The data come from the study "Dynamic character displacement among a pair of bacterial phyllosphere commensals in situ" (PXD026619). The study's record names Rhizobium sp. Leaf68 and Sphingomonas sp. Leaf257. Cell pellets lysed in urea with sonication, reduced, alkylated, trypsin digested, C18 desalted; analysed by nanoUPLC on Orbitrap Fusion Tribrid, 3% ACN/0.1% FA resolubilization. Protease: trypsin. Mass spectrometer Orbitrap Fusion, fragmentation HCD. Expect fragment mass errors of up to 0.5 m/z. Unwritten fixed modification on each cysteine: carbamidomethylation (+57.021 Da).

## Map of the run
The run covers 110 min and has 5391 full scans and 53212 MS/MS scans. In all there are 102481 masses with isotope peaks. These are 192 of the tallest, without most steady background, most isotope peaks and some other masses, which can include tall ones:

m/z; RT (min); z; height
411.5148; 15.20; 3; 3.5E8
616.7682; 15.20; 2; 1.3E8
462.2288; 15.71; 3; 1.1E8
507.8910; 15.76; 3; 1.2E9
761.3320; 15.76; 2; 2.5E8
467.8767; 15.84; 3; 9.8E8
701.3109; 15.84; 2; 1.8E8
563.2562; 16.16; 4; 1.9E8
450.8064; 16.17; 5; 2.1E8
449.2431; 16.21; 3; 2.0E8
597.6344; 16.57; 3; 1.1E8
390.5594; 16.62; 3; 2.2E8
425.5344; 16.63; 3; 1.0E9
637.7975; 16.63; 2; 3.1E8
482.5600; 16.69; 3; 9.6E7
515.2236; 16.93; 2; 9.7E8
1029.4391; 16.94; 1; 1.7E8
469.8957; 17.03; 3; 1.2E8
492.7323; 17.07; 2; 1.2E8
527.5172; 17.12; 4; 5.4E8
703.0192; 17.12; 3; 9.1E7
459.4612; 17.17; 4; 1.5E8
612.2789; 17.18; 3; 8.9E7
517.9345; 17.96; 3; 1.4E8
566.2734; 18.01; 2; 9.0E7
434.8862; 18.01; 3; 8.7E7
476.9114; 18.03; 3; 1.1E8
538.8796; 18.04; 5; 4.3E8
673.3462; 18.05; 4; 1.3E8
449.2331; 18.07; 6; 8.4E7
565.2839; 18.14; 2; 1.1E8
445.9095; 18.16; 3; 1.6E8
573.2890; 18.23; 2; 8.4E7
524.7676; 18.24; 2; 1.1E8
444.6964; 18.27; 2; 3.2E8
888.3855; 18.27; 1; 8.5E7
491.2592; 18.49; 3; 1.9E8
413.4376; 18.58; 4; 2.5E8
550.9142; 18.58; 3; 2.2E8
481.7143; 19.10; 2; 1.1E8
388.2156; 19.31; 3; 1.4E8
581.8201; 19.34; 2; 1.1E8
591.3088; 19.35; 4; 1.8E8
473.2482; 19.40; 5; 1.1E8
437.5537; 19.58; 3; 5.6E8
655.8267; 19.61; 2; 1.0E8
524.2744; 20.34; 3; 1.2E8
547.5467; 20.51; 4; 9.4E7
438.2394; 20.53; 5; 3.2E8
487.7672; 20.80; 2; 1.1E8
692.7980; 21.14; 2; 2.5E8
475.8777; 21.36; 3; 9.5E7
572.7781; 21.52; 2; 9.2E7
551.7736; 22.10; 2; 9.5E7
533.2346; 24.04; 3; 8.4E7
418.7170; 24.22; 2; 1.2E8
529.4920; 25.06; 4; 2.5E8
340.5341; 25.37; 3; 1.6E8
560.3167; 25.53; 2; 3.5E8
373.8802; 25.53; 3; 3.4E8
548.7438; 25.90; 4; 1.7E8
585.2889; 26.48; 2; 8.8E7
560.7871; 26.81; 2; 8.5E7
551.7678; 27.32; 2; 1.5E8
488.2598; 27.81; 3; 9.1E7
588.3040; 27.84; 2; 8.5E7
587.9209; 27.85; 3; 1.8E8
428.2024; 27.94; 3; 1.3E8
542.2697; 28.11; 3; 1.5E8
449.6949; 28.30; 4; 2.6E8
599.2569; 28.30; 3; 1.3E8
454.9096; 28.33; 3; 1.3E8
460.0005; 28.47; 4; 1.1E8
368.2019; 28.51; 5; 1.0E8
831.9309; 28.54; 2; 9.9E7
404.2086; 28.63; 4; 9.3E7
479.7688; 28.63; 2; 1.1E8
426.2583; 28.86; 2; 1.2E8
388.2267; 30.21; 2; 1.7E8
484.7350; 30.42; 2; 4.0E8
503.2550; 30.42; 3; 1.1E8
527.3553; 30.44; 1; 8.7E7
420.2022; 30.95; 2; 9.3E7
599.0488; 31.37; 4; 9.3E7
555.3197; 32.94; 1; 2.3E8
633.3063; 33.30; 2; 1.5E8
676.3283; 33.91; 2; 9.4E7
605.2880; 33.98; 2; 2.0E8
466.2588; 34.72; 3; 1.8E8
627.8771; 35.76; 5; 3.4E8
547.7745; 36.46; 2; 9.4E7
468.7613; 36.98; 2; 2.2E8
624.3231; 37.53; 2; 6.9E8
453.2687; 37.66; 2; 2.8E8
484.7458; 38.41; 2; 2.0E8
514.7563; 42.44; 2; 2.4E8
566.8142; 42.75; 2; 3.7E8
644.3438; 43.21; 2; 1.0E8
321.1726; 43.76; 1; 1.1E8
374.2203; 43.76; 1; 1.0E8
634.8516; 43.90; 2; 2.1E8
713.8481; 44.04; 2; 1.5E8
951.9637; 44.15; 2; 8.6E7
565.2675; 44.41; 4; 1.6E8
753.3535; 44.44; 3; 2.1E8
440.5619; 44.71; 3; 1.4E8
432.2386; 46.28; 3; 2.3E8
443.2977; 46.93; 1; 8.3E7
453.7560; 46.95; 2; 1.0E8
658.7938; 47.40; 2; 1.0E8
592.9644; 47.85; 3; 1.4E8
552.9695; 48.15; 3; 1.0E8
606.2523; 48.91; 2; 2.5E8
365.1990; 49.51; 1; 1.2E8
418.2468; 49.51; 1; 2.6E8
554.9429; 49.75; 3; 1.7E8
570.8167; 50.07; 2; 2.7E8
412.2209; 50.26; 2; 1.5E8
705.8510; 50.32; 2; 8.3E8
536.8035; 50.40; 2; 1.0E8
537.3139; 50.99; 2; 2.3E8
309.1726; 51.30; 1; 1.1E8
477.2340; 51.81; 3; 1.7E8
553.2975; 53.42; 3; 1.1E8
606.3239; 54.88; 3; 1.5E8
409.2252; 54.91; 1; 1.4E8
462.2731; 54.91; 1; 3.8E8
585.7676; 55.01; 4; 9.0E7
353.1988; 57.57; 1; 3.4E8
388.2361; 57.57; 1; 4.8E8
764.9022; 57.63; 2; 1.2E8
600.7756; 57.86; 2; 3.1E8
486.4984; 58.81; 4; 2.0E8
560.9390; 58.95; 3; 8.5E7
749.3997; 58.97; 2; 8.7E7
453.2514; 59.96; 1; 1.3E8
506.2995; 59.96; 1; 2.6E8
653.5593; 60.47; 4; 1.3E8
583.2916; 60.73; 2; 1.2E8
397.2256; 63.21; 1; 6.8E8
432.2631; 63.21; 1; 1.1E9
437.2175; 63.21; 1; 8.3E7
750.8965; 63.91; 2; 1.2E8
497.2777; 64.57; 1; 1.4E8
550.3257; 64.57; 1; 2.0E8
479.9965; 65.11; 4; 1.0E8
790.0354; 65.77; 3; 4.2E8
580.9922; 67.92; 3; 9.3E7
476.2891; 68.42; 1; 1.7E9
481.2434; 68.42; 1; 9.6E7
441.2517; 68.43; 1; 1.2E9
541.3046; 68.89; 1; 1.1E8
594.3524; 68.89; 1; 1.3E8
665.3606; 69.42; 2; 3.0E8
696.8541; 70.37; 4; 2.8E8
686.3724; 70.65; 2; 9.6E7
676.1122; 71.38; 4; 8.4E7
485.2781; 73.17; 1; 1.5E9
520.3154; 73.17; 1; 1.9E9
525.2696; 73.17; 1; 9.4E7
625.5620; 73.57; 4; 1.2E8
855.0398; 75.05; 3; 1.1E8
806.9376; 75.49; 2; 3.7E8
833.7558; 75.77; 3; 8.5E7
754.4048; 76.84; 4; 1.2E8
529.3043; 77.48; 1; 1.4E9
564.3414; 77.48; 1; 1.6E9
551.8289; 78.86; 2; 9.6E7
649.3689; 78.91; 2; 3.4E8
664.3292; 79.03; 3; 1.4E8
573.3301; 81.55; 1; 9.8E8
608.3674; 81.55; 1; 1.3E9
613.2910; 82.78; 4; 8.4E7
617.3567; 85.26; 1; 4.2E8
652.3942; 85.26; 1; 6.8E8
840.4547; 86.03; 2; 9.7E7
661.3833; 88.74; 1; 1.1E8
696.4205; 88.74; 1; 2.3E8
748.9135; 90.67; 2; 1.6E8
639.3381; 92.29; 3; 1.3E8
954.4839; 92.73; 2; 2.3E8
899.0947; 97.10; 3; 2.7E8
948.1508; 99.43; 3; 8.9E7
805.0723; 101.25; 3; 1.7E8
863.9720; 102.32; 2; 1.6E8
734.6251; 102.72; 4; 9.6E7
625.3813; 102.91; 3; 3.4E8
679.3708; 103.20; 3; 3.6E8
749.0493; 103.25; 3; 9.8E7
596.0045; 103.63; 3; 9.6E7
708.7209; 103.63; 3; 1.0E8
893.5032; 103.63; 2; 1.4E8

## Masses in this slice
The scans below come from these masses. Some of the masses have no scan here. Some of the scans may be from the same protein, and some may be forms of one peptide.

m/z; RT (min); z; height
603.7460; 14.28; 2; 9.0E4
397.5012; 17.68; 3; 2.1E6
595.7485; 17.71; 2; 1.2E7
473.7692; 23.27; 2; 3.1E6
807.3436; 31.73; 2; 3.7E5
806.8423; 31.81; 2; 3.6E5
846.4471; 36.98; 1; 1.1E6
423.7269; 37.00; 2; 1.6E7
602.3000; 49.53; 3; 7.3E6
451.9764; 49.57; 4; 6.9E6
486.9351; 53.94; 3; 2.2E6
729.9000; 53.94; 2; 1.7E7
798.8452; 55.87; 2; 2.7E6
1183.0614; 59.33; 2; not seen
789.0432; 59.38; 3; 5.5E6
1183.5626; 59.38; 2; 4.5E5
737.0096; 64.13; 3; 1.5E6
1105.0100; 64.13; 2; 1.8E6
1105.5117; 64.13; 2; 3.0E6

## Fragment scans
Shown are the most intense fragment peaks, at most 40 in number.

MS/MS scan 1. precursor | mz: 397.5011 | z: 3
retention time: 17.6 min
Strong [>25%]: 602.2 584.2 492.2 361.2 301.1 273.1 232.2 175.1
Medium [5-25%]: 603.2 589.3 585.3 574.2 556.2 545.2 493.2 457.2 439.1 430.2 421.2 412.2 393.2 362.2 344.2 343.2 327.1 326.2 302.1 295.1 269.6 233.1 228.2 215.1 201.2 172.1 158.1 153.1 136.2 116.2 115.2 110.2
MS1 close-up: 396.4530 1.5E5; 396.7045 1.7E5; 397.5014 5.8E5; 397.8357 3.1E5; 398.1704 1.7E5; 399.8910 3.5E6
Suggested sequence: HYEDGPMEGR, almost certain
Protein: DNA-directed RNA polymerase subunit beta' (rpoC, A0ABU5LLQ8, Sphingomonas sanguinis)
Identified fragments: 136.2 = immonium Y, 158.1 = y1-NH3, 175.1 = y1, 215.1 = y2-NH3, 232.2 = y2, 273.1 = a2, 295.1 = y5^2, 301.1 = b2, 343.2 = y3-H2O, 361.2 = y3, 362.2 = y3 iso1, 412.2 = b3-H2O, 430.2 = b3, 492.2 = y4, 493.2 = y4 iso1, 545.2 = b4, 584.2 = b5-H2O, 585.3 = b5-H2O iso1, 589.3 = y5, 602.2 = b5, 603.2 = b5 iso1

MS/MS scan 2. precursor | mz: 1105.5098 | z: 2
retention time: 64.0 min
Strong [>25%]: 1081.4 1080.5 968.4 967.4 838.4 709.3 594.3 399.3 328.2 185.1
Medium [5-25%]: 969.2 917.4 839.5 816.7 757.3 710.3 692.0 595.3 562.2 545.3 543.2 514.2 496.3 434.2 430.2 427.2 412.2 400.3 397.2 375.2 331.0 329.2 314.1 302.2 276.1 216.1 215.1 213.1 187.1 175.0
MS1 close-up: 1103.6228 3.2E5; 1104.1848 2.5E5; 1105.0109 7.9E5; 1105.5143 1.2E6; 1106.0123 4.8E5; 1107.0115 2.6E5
Suggested sequence: LVDVSQDCVIIEEDCGTTR selected as M+1, almost certain
Protein: DNA-directed RNA polymerase subunit beta' (rpoC, A0ABU5LLQ8, Sphingomonas sanguinis)
Identified fragments: 175.0 = y1, 185.1 = a2, 213.1 = b2, 276.1 = y2, 328.2 = b3, 399.3 = a4, 427.2 = b4, 434.2 = y4, 496.3 = b5-H2O, 514.2 = b5, 594.3 = y5, 595.3 = y5 iso1, 709.3 = y6, 710.3 = y6 iso1, 757.3 = b7, 838.4 = y7, 839.5 = y7 iso1, 917.4 = b8, 967.4 = y8, 968.4 = y8 iso1, 1080.5 = y9, 1081.4 = y9 iso1

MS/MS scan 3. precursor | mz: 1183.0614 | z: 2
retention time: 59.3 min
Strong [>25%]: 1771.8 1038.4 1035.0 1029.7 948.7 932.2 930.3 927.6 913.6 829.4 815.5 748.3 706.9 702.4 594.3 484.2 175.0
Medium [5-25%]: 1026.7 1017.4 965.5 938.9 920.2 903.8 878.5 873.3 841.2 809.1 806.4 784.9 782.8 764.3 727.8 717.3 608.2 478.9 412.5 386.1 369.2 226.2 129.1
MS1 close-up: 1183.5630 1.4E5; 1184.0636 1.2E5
Suggested sequence: RLVDVSQDCVIIEEDCGTTR, highly likely
Protein: DNA-directed RNA polymerase subunit beta' (rpoC, A0ABU5LLQ8, Sphingomonas sanguinis)
Identified fragments: 129.1 = a1, 175.0 = y1, 369.2 = b3, 484.2 = b4, 594.3 = y5, 764.3 = b13^2, 829.4 = b14^2, 913.6 = b8, 1771.8 = b15

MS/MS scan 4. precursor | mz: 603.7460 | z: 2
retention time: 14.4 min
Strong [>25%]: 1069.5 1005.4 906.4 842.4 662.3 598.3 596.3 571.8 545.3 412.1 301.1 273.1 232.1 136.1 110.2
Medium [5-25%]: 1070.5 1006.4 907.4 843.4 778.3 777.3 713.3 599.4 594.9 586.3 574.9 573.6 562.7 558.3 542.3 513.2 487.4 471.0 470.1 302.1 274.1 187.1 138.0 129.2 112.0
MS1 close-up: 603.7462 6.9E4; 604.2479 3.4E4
Relative to scan 1, the neutral mass is about 16.00 Da heavier. Shared peaks include that scan's b2, b4 and y2.
Suggested sequence: HYEDGPM[Oxidation]EGR, almost certain
Protein: DNA-directed RNA polymerase subunit beta' (rpoC, A0ABU5LLQ8, Sphingomonas sanguinis)
Identified fragments: 136.1 = immonium Y, 232.1 = y2, 273.1 = a2, 301.1 = b2, 412.1 = b3-H2O, 545.3 = b4, 594.9 = parent-H2O^2, 662.3 = y6, 777.3 = y7, 778.3 = y7 iso1, 906.4 = y8, 907.4 = y8 iso1, 1069.5 = y9, 1070.5 = y9 iso1

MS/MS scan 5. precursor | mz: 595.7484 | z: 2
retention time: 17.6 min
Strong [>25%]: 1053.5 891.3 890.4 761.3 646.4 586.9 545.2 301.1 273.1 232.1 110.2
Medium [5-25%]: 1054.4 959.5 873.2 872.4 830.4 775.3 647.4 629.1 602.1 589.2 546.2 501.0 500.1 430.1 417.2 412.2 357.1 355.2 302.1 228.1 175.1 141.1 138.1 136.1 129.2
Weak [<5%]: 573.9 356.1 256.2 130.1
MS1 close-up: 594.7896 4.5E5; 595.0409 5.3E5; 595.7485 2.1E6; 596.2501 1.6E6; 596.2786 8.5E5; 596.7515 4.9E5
Same neutral mass as scan 1, at another charge and at about the same time. The peaks in common include that scan's b2, b3, b4, b5, y1, y2 and y5.
Suggested sequence: HYEDGPMEGR, almost certain
Protein: DNA-directed RNA polymerase subunit beta' (rpoC, A0ABU5LLQ8, Sphingomonas sanguinis)
Identified fragments: 136.1 = immonium Y, 175.1 = y1, 232.1 = y2, 273.1 = a2, 301.1 = b2, 412.2 = b3-H2O, 430.1 = b3, 545.2 = b4, 546.2 = b4 iso1, 586.9 = parent-H2O^2, 589.2 = y5, 602.1 = b5, 646.4 = y6, 647.4 = y6 iso1, 761.3 = y7, 830.4 = b7, 872.4 = y8-H2O, 873.2 = y8-H2O iso1, 890.4 = y8, 891.3 = y8 iso1, 959.5 = b8, 1053.5 = y9, 1054.4 = y9 iso1

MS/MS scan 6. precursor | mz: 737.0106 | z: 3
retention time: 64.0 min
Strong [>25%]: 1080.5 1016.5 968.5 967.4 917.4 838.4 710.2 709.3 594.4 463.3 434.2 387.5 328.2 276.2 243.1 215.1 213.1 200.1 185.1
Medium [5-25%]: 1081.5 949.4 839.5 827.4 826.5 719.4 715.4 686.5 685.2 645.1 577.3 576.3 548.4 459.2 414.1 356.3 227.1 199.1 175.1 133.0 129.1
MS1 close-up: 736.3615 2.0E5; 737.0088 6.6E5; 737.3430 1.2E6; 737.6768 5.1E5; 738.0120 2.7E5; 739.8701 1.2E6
Relative to scan 3, this peptide measures about 156.10 Da lighter. Shared peaks include scan 3's y1 and y5. Moved by the same mass, divided by the ion's charge: scan 3's b3 to 213.1 (b2 here), b4 to 328.2 (b3 here), b13^2 to 686.5 (b12^2 here).
Suggested sequence: LVDVSQDCVIIEEDCGTTR, almost certain
Protein: DNA-directed RNA polymerase subunit beta' (rpoC, A0ABU5LLQ8, Sphingomonas sanguinis)
Identified fragments: 175.1 = y1, 185.1 = a2, 213.1 = b2, 276.2 = y2, 328.2 = b3, 434.2 = y4, 459.2 = b8^2, 576.3 = y5-H2O, 577.3 = y5-NH3, 594.4 = y5, 686.5 = b12^2, 709.3 = y6, 710.2 = y6 iso1, 838.4 = y7, 839.5 = y7 iso1, 917.4 = b8, 949.4 = y8-H2O, 967.4 = y8 or b17^2, 1016.5 = b9, 1080.5 = y9, 1081.5 = y9 iso1

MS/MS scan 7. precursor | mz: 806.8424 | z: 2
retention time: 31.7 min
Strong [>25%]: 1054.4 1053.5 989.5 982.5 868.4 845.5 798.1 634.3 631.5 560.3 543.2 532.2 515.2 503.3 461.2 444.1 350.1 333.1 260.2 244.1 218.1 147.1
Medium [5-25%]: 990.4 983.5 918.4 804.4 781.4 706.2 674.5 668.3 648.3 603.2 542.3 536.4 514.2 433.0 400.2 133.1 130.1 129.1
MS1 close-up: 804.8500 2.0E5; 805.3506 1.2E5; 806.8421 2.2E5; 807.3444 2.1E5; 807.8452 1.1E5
Suggested sequence: CGDQVANSM[Oxidation]MNEIK, more likely than not; or CGDQVANSMM[Oxidation]NEIK, less likely
Too few site-determining ions to place the modification firmly.
Protein: DNA-directed RNA polymerase subunit beta' (rpoC, A0ABU5LLQ8, Sphingomonas sanguinis)
Identified fragments, assuming the first: 129.1 = y1-H2O, 130.1 = y1-NH3, 133.1 = a1, 147.1 = y1, 218.1 = b2, 260.2 = y2, 333.1 = b3, 444.1 = b4-NH3, 461.2 = b4, 503.3 = y4, 532.2 = a5, 542.3 = b5-H2O, 543.2 = b5-NH3, 560.3 = b5, 603.2 = a6, 634.3 = y5, 781.4 = y6, 798.1 = parent-H2O^2, 804.4 = a8, 868.4 = y7, 982.5 = y8, 983.5 = y8 iso1, 1053.5 = y9, 1054.4 = y9 iso1

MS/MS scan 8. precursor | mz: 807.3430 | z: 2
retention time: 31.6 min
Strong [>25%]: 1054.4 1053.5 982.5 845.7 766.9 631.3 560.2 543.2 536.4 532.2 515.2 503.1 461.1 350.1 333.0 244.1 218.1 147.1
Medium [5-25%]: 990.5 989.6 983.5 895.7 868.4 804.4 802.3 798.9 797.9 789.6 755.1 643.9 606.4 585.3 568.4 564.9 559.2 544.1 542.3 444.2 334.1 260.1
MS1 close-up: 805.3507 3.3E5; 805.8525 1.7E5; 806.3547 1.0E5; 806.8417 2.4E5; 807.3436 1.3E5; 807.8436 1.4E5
Suggested sequence: CGDQVANSMM[Oxidation]NEIK selected as M+1, about even; or CGDQVANSM[Oxidation]MNEIK selected as M+1, about even
Too few site-determining ions to place the modification firmly.
Protein: DNA-directed RNA polymerase subunit beta' (rpoC, A0ABU5LLQ8, Sphingomonas sanguinis)
Identified fragments, assuming the first: 147.1 = y1, 218.1 = b2, 260.1 = y2, 333.0 = b3, 444.2 = b4-NH3, 461.1 = b4, 532.2 = a5, 542.3 = b5-H2O, 543.2 = b5-NH3, 560.2 = b5, 631.3 = b6, 797.9 = parent-H2O^2, 868.4 = y7, 982.5 = y8, 983.5 = y8 iso1, 1053.5 = y9

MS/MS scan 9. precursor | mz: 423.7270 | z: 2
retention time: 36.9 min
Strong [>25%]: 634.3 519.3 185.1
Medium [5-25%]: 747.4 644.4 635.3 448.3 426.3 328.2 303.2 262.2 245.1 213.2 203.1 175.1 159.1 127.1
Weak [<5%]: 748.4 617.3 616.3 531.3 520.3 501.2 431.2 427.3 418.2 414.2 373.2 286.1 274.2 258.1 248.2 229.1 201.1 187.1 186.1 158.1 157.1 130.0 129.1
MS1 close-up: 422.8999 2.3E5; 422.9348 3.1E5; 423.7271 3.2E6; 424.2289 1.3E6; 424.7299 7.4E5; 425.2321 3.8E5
Suggested sequence: VIDAWSR, almost certain
Protein: DNA-directed RNA polymerase subunit beta' (rpoC, A0ABU5LLQ8, Sphingomonas sanguinis)
Identified fragments: 157.1 = y1-H2O, 158.1 = y1-NH3, 159.1 = immonium W, 175.1 = y1, 185.1 = a2, 213.2 = b2, 245.1 = y2-NH3, 262.2 = y2, 328.2 = b3, 431.2 = y3-NH3, 448.3 = y3, 501.2 = y4-H2O, 519.3 = y4, 520.3 = y4 iso1, 616.3 = y5-H2O, 634.3 = y5, 635.3 = y5 iso1, 644.4 = a6, 747.4 = y6, 748.4 = y6 iso1

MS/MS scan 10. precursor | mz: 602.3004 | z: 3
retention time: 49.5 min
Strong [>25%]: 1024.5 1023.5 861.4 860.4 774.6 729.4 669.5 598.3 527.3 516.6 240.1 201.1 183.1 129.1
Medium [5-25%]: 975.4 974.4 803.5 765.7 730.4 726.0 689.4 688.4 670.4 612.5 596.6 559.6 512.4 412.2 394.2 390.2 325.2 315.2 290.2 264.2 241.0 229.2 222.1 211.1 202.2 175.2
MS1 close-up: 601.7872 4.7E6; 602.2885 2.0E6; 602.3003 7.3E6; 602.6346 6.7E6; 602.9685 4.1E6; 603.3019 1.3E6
Suggested sequence: EKPINSIYMMAHSGAR, almost certain
Protein: DNA-directed RNA polymerase subunit beta' (rpoC, A0ABU5LLQ8, Sphingomonas sanguinis)
Identified fragments: 175.2 = y1, 229.2 = y2-NH3, 240.1 = b2-H2O, 264.2 = y5^2, 390.2 = y4, 512.4 = y9^2, 516.6 = y14^3, 527.3 = y5, 596.6 = parent-H2O^3, 598.3 = y6, 612.5 = y11^2, 669.5 = y12^2, 726.0 = y13^2, 729.4 = y7, 730.4 = y7 iso1, 774.6 = y14^2, 860.4 = y8, 861.4 = y8 iso1, 1023.5 = y9, 1024.5 = y9 iso1

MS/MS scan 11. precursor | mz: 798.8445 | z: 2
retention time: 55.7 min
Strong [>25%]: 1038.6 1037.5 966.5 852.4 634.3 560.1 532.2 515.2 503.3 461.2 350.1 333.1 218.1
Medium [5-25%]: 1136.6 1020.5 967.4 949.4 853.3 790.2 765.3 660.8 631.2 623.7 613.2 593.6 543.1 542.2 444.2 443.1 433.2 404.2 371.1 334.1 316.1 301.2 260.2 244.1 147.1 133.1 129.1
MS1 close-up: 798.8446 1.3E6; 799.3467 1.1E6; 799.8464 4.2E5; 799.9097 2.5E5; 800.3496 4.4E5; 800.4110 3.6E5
Suggested sequence: CGDQVANSMMNEIK, almost certain
Protein: DNA-directed RNA polymerase subunit beta' (rpoC, A0ABU5LLQ8, Sphingomonas sanguinis)
Identified fragments: 129.1 = y1-H2O, 133.1 = a1, 147.1 = y1, 218.1 = b2, 260.2 = y2, 316.1 = b3-NH3, 333.1 = b3, 433.2 = a4, 443.1 = b4-H2O, 444.2 = b4-NH3, 461.2 = b4, 503.3 = y4, 532.2 = a5, 542.2 = b5-H2O, 543.1 = b5-NH3, 560.1 = b5, 613.2 = b6-H2O, 631.2 = b6, 634.3 = y5, 765.3 = y6, 852.4 = y7, 853.3 = y7 iso1, 949.4 = y8-NH3, 966.5 = y8, 967.4 = y8 iso1, 1020.5 = y9-NH3, 1037.5 = y9, 1038.6 = y9 iso1, 1136.6 = y10

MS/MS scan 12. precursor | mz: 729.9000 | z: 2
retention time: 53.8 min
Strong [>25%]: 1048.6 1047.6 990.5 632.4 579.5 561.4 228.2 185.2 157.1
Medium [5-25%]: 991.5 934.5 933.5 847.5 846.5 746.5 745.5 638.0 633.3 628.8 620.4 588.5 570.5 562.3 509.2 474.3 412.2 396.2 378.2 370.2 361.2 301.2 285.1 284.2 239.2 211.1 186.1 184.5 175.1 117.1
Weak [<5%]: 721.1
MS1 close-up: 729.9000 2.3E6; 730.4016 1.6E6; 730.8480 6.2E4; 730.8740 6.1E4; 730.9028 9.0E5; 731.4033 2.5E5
Suggested sequence: AIVQGGSTIASLGER, almost certain
Protein: DNA-directed RNA polymerase subunit beta' (rpoC, A0ABU5LLQ8, Sphingomonas sanguinis)
Identified fragments: 157.1 = a2 or y1-H2O, 175.1 = y1, 185.2 = b2, 284.2 = b3, 361.2 = y3, 412.2 = b4, 474.3 = y4, 509.2 = b6-NH3, 561.4 = y5, 562.3 = y5 iso1, 579.5 = y12-H2O^2, 588.5 = y12^2, 628.8 = y13-H2O^2, 632.4 = y6, 633.3 = y6 iso1, 638.0 = y13^2, 721.1 = parent-H2O^2, 745.5 = y7, 746.5 = y7 iso1, 846.5 = y8, 847.5 = y8 iso1, 933.5 = y9, 934.5 = y9 iso1, 990.5 = y10, 991.5 = y10 iso1, 1047.6 = y11, 1048.6 = y11 iso1

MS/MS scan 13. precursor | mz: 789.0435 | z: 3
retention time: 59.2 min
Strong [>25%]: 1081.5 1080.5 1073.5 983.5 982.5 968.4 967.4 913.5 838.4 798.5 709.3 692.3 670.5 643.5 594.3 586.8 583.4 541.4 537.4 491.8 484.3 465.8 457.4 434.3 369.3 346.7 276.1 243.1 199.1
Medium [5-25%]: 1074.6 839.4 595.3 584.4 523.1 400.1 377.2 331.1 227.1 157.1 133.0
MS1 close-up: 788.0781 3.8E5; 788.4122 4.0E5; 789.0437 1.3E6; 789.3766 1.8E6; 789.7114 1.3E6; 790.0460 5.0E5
The same neutral mass as scan 3, in a different charge state and at about the same time. The peaks in common include that scan's b3, b4, b8 and y5.
Suggested sequence: RLVDVSQDCVIIEEDCGTTR, almost certain
Protein: DNA-directed RNA polymerase subunit beta' (rpoC, A0ABU5LLQ8, Sphingomonas sanguinis)
Identified fragments: 157.1 = y1-H2O, 243.1 = b4^2, 276.1 = y2, 369.3 = b3, 377.2 = y3, 400.1 = b7^2, 434.3 = y4, 457.4 = b8^2, 484.3 = b4, 537.4 = b9^2, 583.4 = b5, 584.4 = b5 iso1, 586.8 = b10^2, 594.3 = y5, 595.3 = y5 iso1, 643.5 = b11^2, 670.5 = b6, 692.3 = y6-NH3, 709.3 = y6, 798.5 = b7, 838.4 = y7, 839.4 = y7 iso1, 913.5 = b8, 967.4 = y8, 968.4 = y8 iso1, 1073.5 = b9, 1074.6 = b9 iso1, 1080.5 = y9, 1081.5 = y9 iso1

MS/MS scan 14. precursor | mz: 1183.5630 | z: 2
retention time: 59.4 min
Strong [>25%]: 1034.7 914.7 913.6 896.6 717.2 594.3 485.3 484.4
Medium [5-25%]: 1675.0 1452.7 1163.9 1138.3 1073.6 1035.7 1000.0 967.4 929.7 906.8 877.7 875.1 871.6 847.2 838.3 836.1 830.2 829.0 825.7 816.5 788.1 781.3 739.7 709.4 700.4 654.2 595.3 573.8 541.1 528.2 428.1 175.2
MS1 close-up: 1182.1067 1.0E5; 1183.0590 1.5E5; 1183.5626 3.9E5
Suggested sequence: RLVDVSQDCVIIEEDCGTTR selected as M+1, highly likely
Protein: DNA-directed RNA polymerase subunit beta' (rpoC, A0ABU5LLQ8, Sphingomonas sanguinis)
Identified fragments: 175.2 = y1, 484.4 = b4, 485.3 = b4 iso1, 594.3 = y5, 595.3 = y5 iso1, 709.4 = y6, 829.0 = b14^2, 838.3 = y7, 896.6 = b8-NH3, 913.6 = b8, 967.4 = y8, 1073.6 = b9, 1452.7 = y12

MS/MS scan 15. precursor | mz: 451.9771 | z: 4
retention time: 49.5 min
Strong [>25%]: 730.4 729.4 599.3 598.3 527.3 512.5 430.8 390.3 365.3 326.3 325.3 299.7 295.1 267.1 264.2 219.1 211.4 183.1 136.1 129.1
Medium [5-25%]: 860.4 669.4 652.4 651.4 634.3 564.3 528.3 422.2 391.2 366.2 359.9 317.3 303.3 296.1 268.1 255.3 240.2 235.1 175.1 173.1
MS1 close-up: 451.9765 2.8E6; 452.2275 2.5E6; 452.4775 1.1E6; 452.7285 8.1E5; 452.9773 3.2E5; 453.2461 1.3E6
The same neutral mass as scan 10, at another charge and at about the same time. The peaks in common include scan 10's y1, y4, y5, y5^2, y6, y7, y8 and y9^2.
Suggested sequence: EKPINSIYMMAHSGAR, almost certain
Protein: DNA-directed RNA polymerase subunit beta' (rpoC, A0ABU5LLQ8, Sphingomonas sanguinis)
Identified fragments: 136.1 = immonium Y, 175.1 = y1, 240.2 = b2-H2O, 264.2 = y5^2, 299.7 = y6^2, 303.3 = y3, 365.3 = y7^2, 390.3 = y4, 391.2 = y4 iso1, 422.2 = y8-NH3^2 or y8-H2O^2, 430.8 = y8^2, 512.5 = y9^2, 527.3 = y5, 528.3 = y5 iso1, 564.3 = b5-H2O, 598.3 = y6, 599.3 = y6 iso1, 651.4 = b6-H2O, 669.4 = b6, 729.4 = y7, 730.4 = y7 iso1, 860.4 = y8

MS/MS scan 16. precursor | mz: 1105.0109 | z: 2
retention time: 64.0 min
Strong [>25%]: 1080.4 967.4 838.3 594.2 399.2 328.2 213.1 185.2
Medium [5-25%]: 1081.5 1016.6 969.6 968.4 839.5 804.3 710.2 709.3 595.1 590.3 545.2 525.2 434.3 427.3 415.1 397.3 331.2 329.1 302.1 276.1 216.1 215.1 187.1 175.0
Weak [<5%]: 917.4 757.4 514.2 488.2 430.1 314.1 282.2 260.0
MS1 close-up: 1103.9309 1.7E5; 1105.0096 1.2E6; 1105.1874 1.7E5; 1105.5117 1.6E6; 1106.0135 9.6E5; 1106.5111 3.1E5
The same neutral mass as scan 6, in a different charge state and at about the same time. Shared peaks include that scan's b9, y1, y2, y4, y5, y6, y7 and y9.
Suggested sequence: LVDVSQDCVIIEEDCGTTR, almost certain
Protein: DNA-directed RNA polymerase subunit beta' (rpoC, A0ABU5LLQ8, Sphingomonas sanguinis)
Identified fragments: 175.0 = y1, 185.2 = a2, 213.1 = b2, 276.1 = y2, 328.2 = b3, 399.2 = a4, 427.3 = b4, 434.3 = y4, 514.2 = b5, 594.2 = y5, 595.1 = y5 iso1, 709.3 = y6, 710.2 = y6 iso1, 757.4 = b7, 838.3 = y7, 839.5 = y7 iso1, 917.4 = b8, 967.4 = y8, 968.4 = y8 iso1, 1016.6 = b9, 1080.4 = y9, 1081.5 = y9 iso1

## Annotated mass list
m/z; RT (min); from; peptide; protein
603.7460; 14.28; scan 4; HYEDGPM[Oxidation]EGR; rpoC
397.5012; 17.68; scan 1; HYEDGPMEGR; rpoC
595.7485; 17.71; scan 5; HYEDGPMEGR; rpoC
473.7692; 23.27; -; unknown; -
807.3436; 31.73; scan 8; CGDQVANSMM[Oxidation]NEIK selected as M+1 (site uncertain); rpoC
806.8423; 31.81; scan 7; CGDQVANSM[Oxidation]MNEIK (site uncertain); rpoC
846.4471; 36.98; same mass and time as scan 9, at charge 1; VIDAWSR; rpoC
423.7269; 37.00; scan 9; VIDAWSR; rpoC
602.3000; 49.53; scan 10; EKPINSIYMMAHSGAR; rpoC
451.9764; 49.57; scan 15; EKPINSIYMMAHSGAR; rpoC
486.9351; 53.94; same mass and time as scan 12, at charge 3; AIVQGGSTIASLGER; rpoC
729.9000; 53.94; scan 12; AIVQGGSTIASLGER; rpoC
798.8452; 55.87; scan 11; CGDQVANSMMNEIK; rpoC
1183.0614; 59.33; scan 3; RLVDVSQDCVIIEEDCGTTR; rpoC
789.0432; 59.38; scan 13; RLVDVSQDCVIIEEDCGTTR; rpoC
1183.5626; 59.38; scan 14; RLVDVSQDCVIIEEDCGTTR selected as M+1; rpoC
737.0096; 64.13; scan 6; LVDVSQDCVIIEEDCGTTR; rpoC
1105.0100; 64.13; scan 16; LVDVSQDCVIIEEDCGTTR; rpoC
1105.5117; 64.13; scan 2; LVDVSQDCVIIEEDCGTTR selected as M+1; rpoC

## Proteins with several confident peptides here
- Scans 1, 2, 3, 4, 5, 6, 7, 8, 9, 10, 11, 12, 13, 14, 15 and 16: 7 peptides of DNA-directed RNA polymerase subunit beta' (rpoC, A0ABU5LLQ8, Sphingomonas sanguinis). These scans cover residues 681-701, 705-730, 798-817 and 823-837 of its 1428 residues.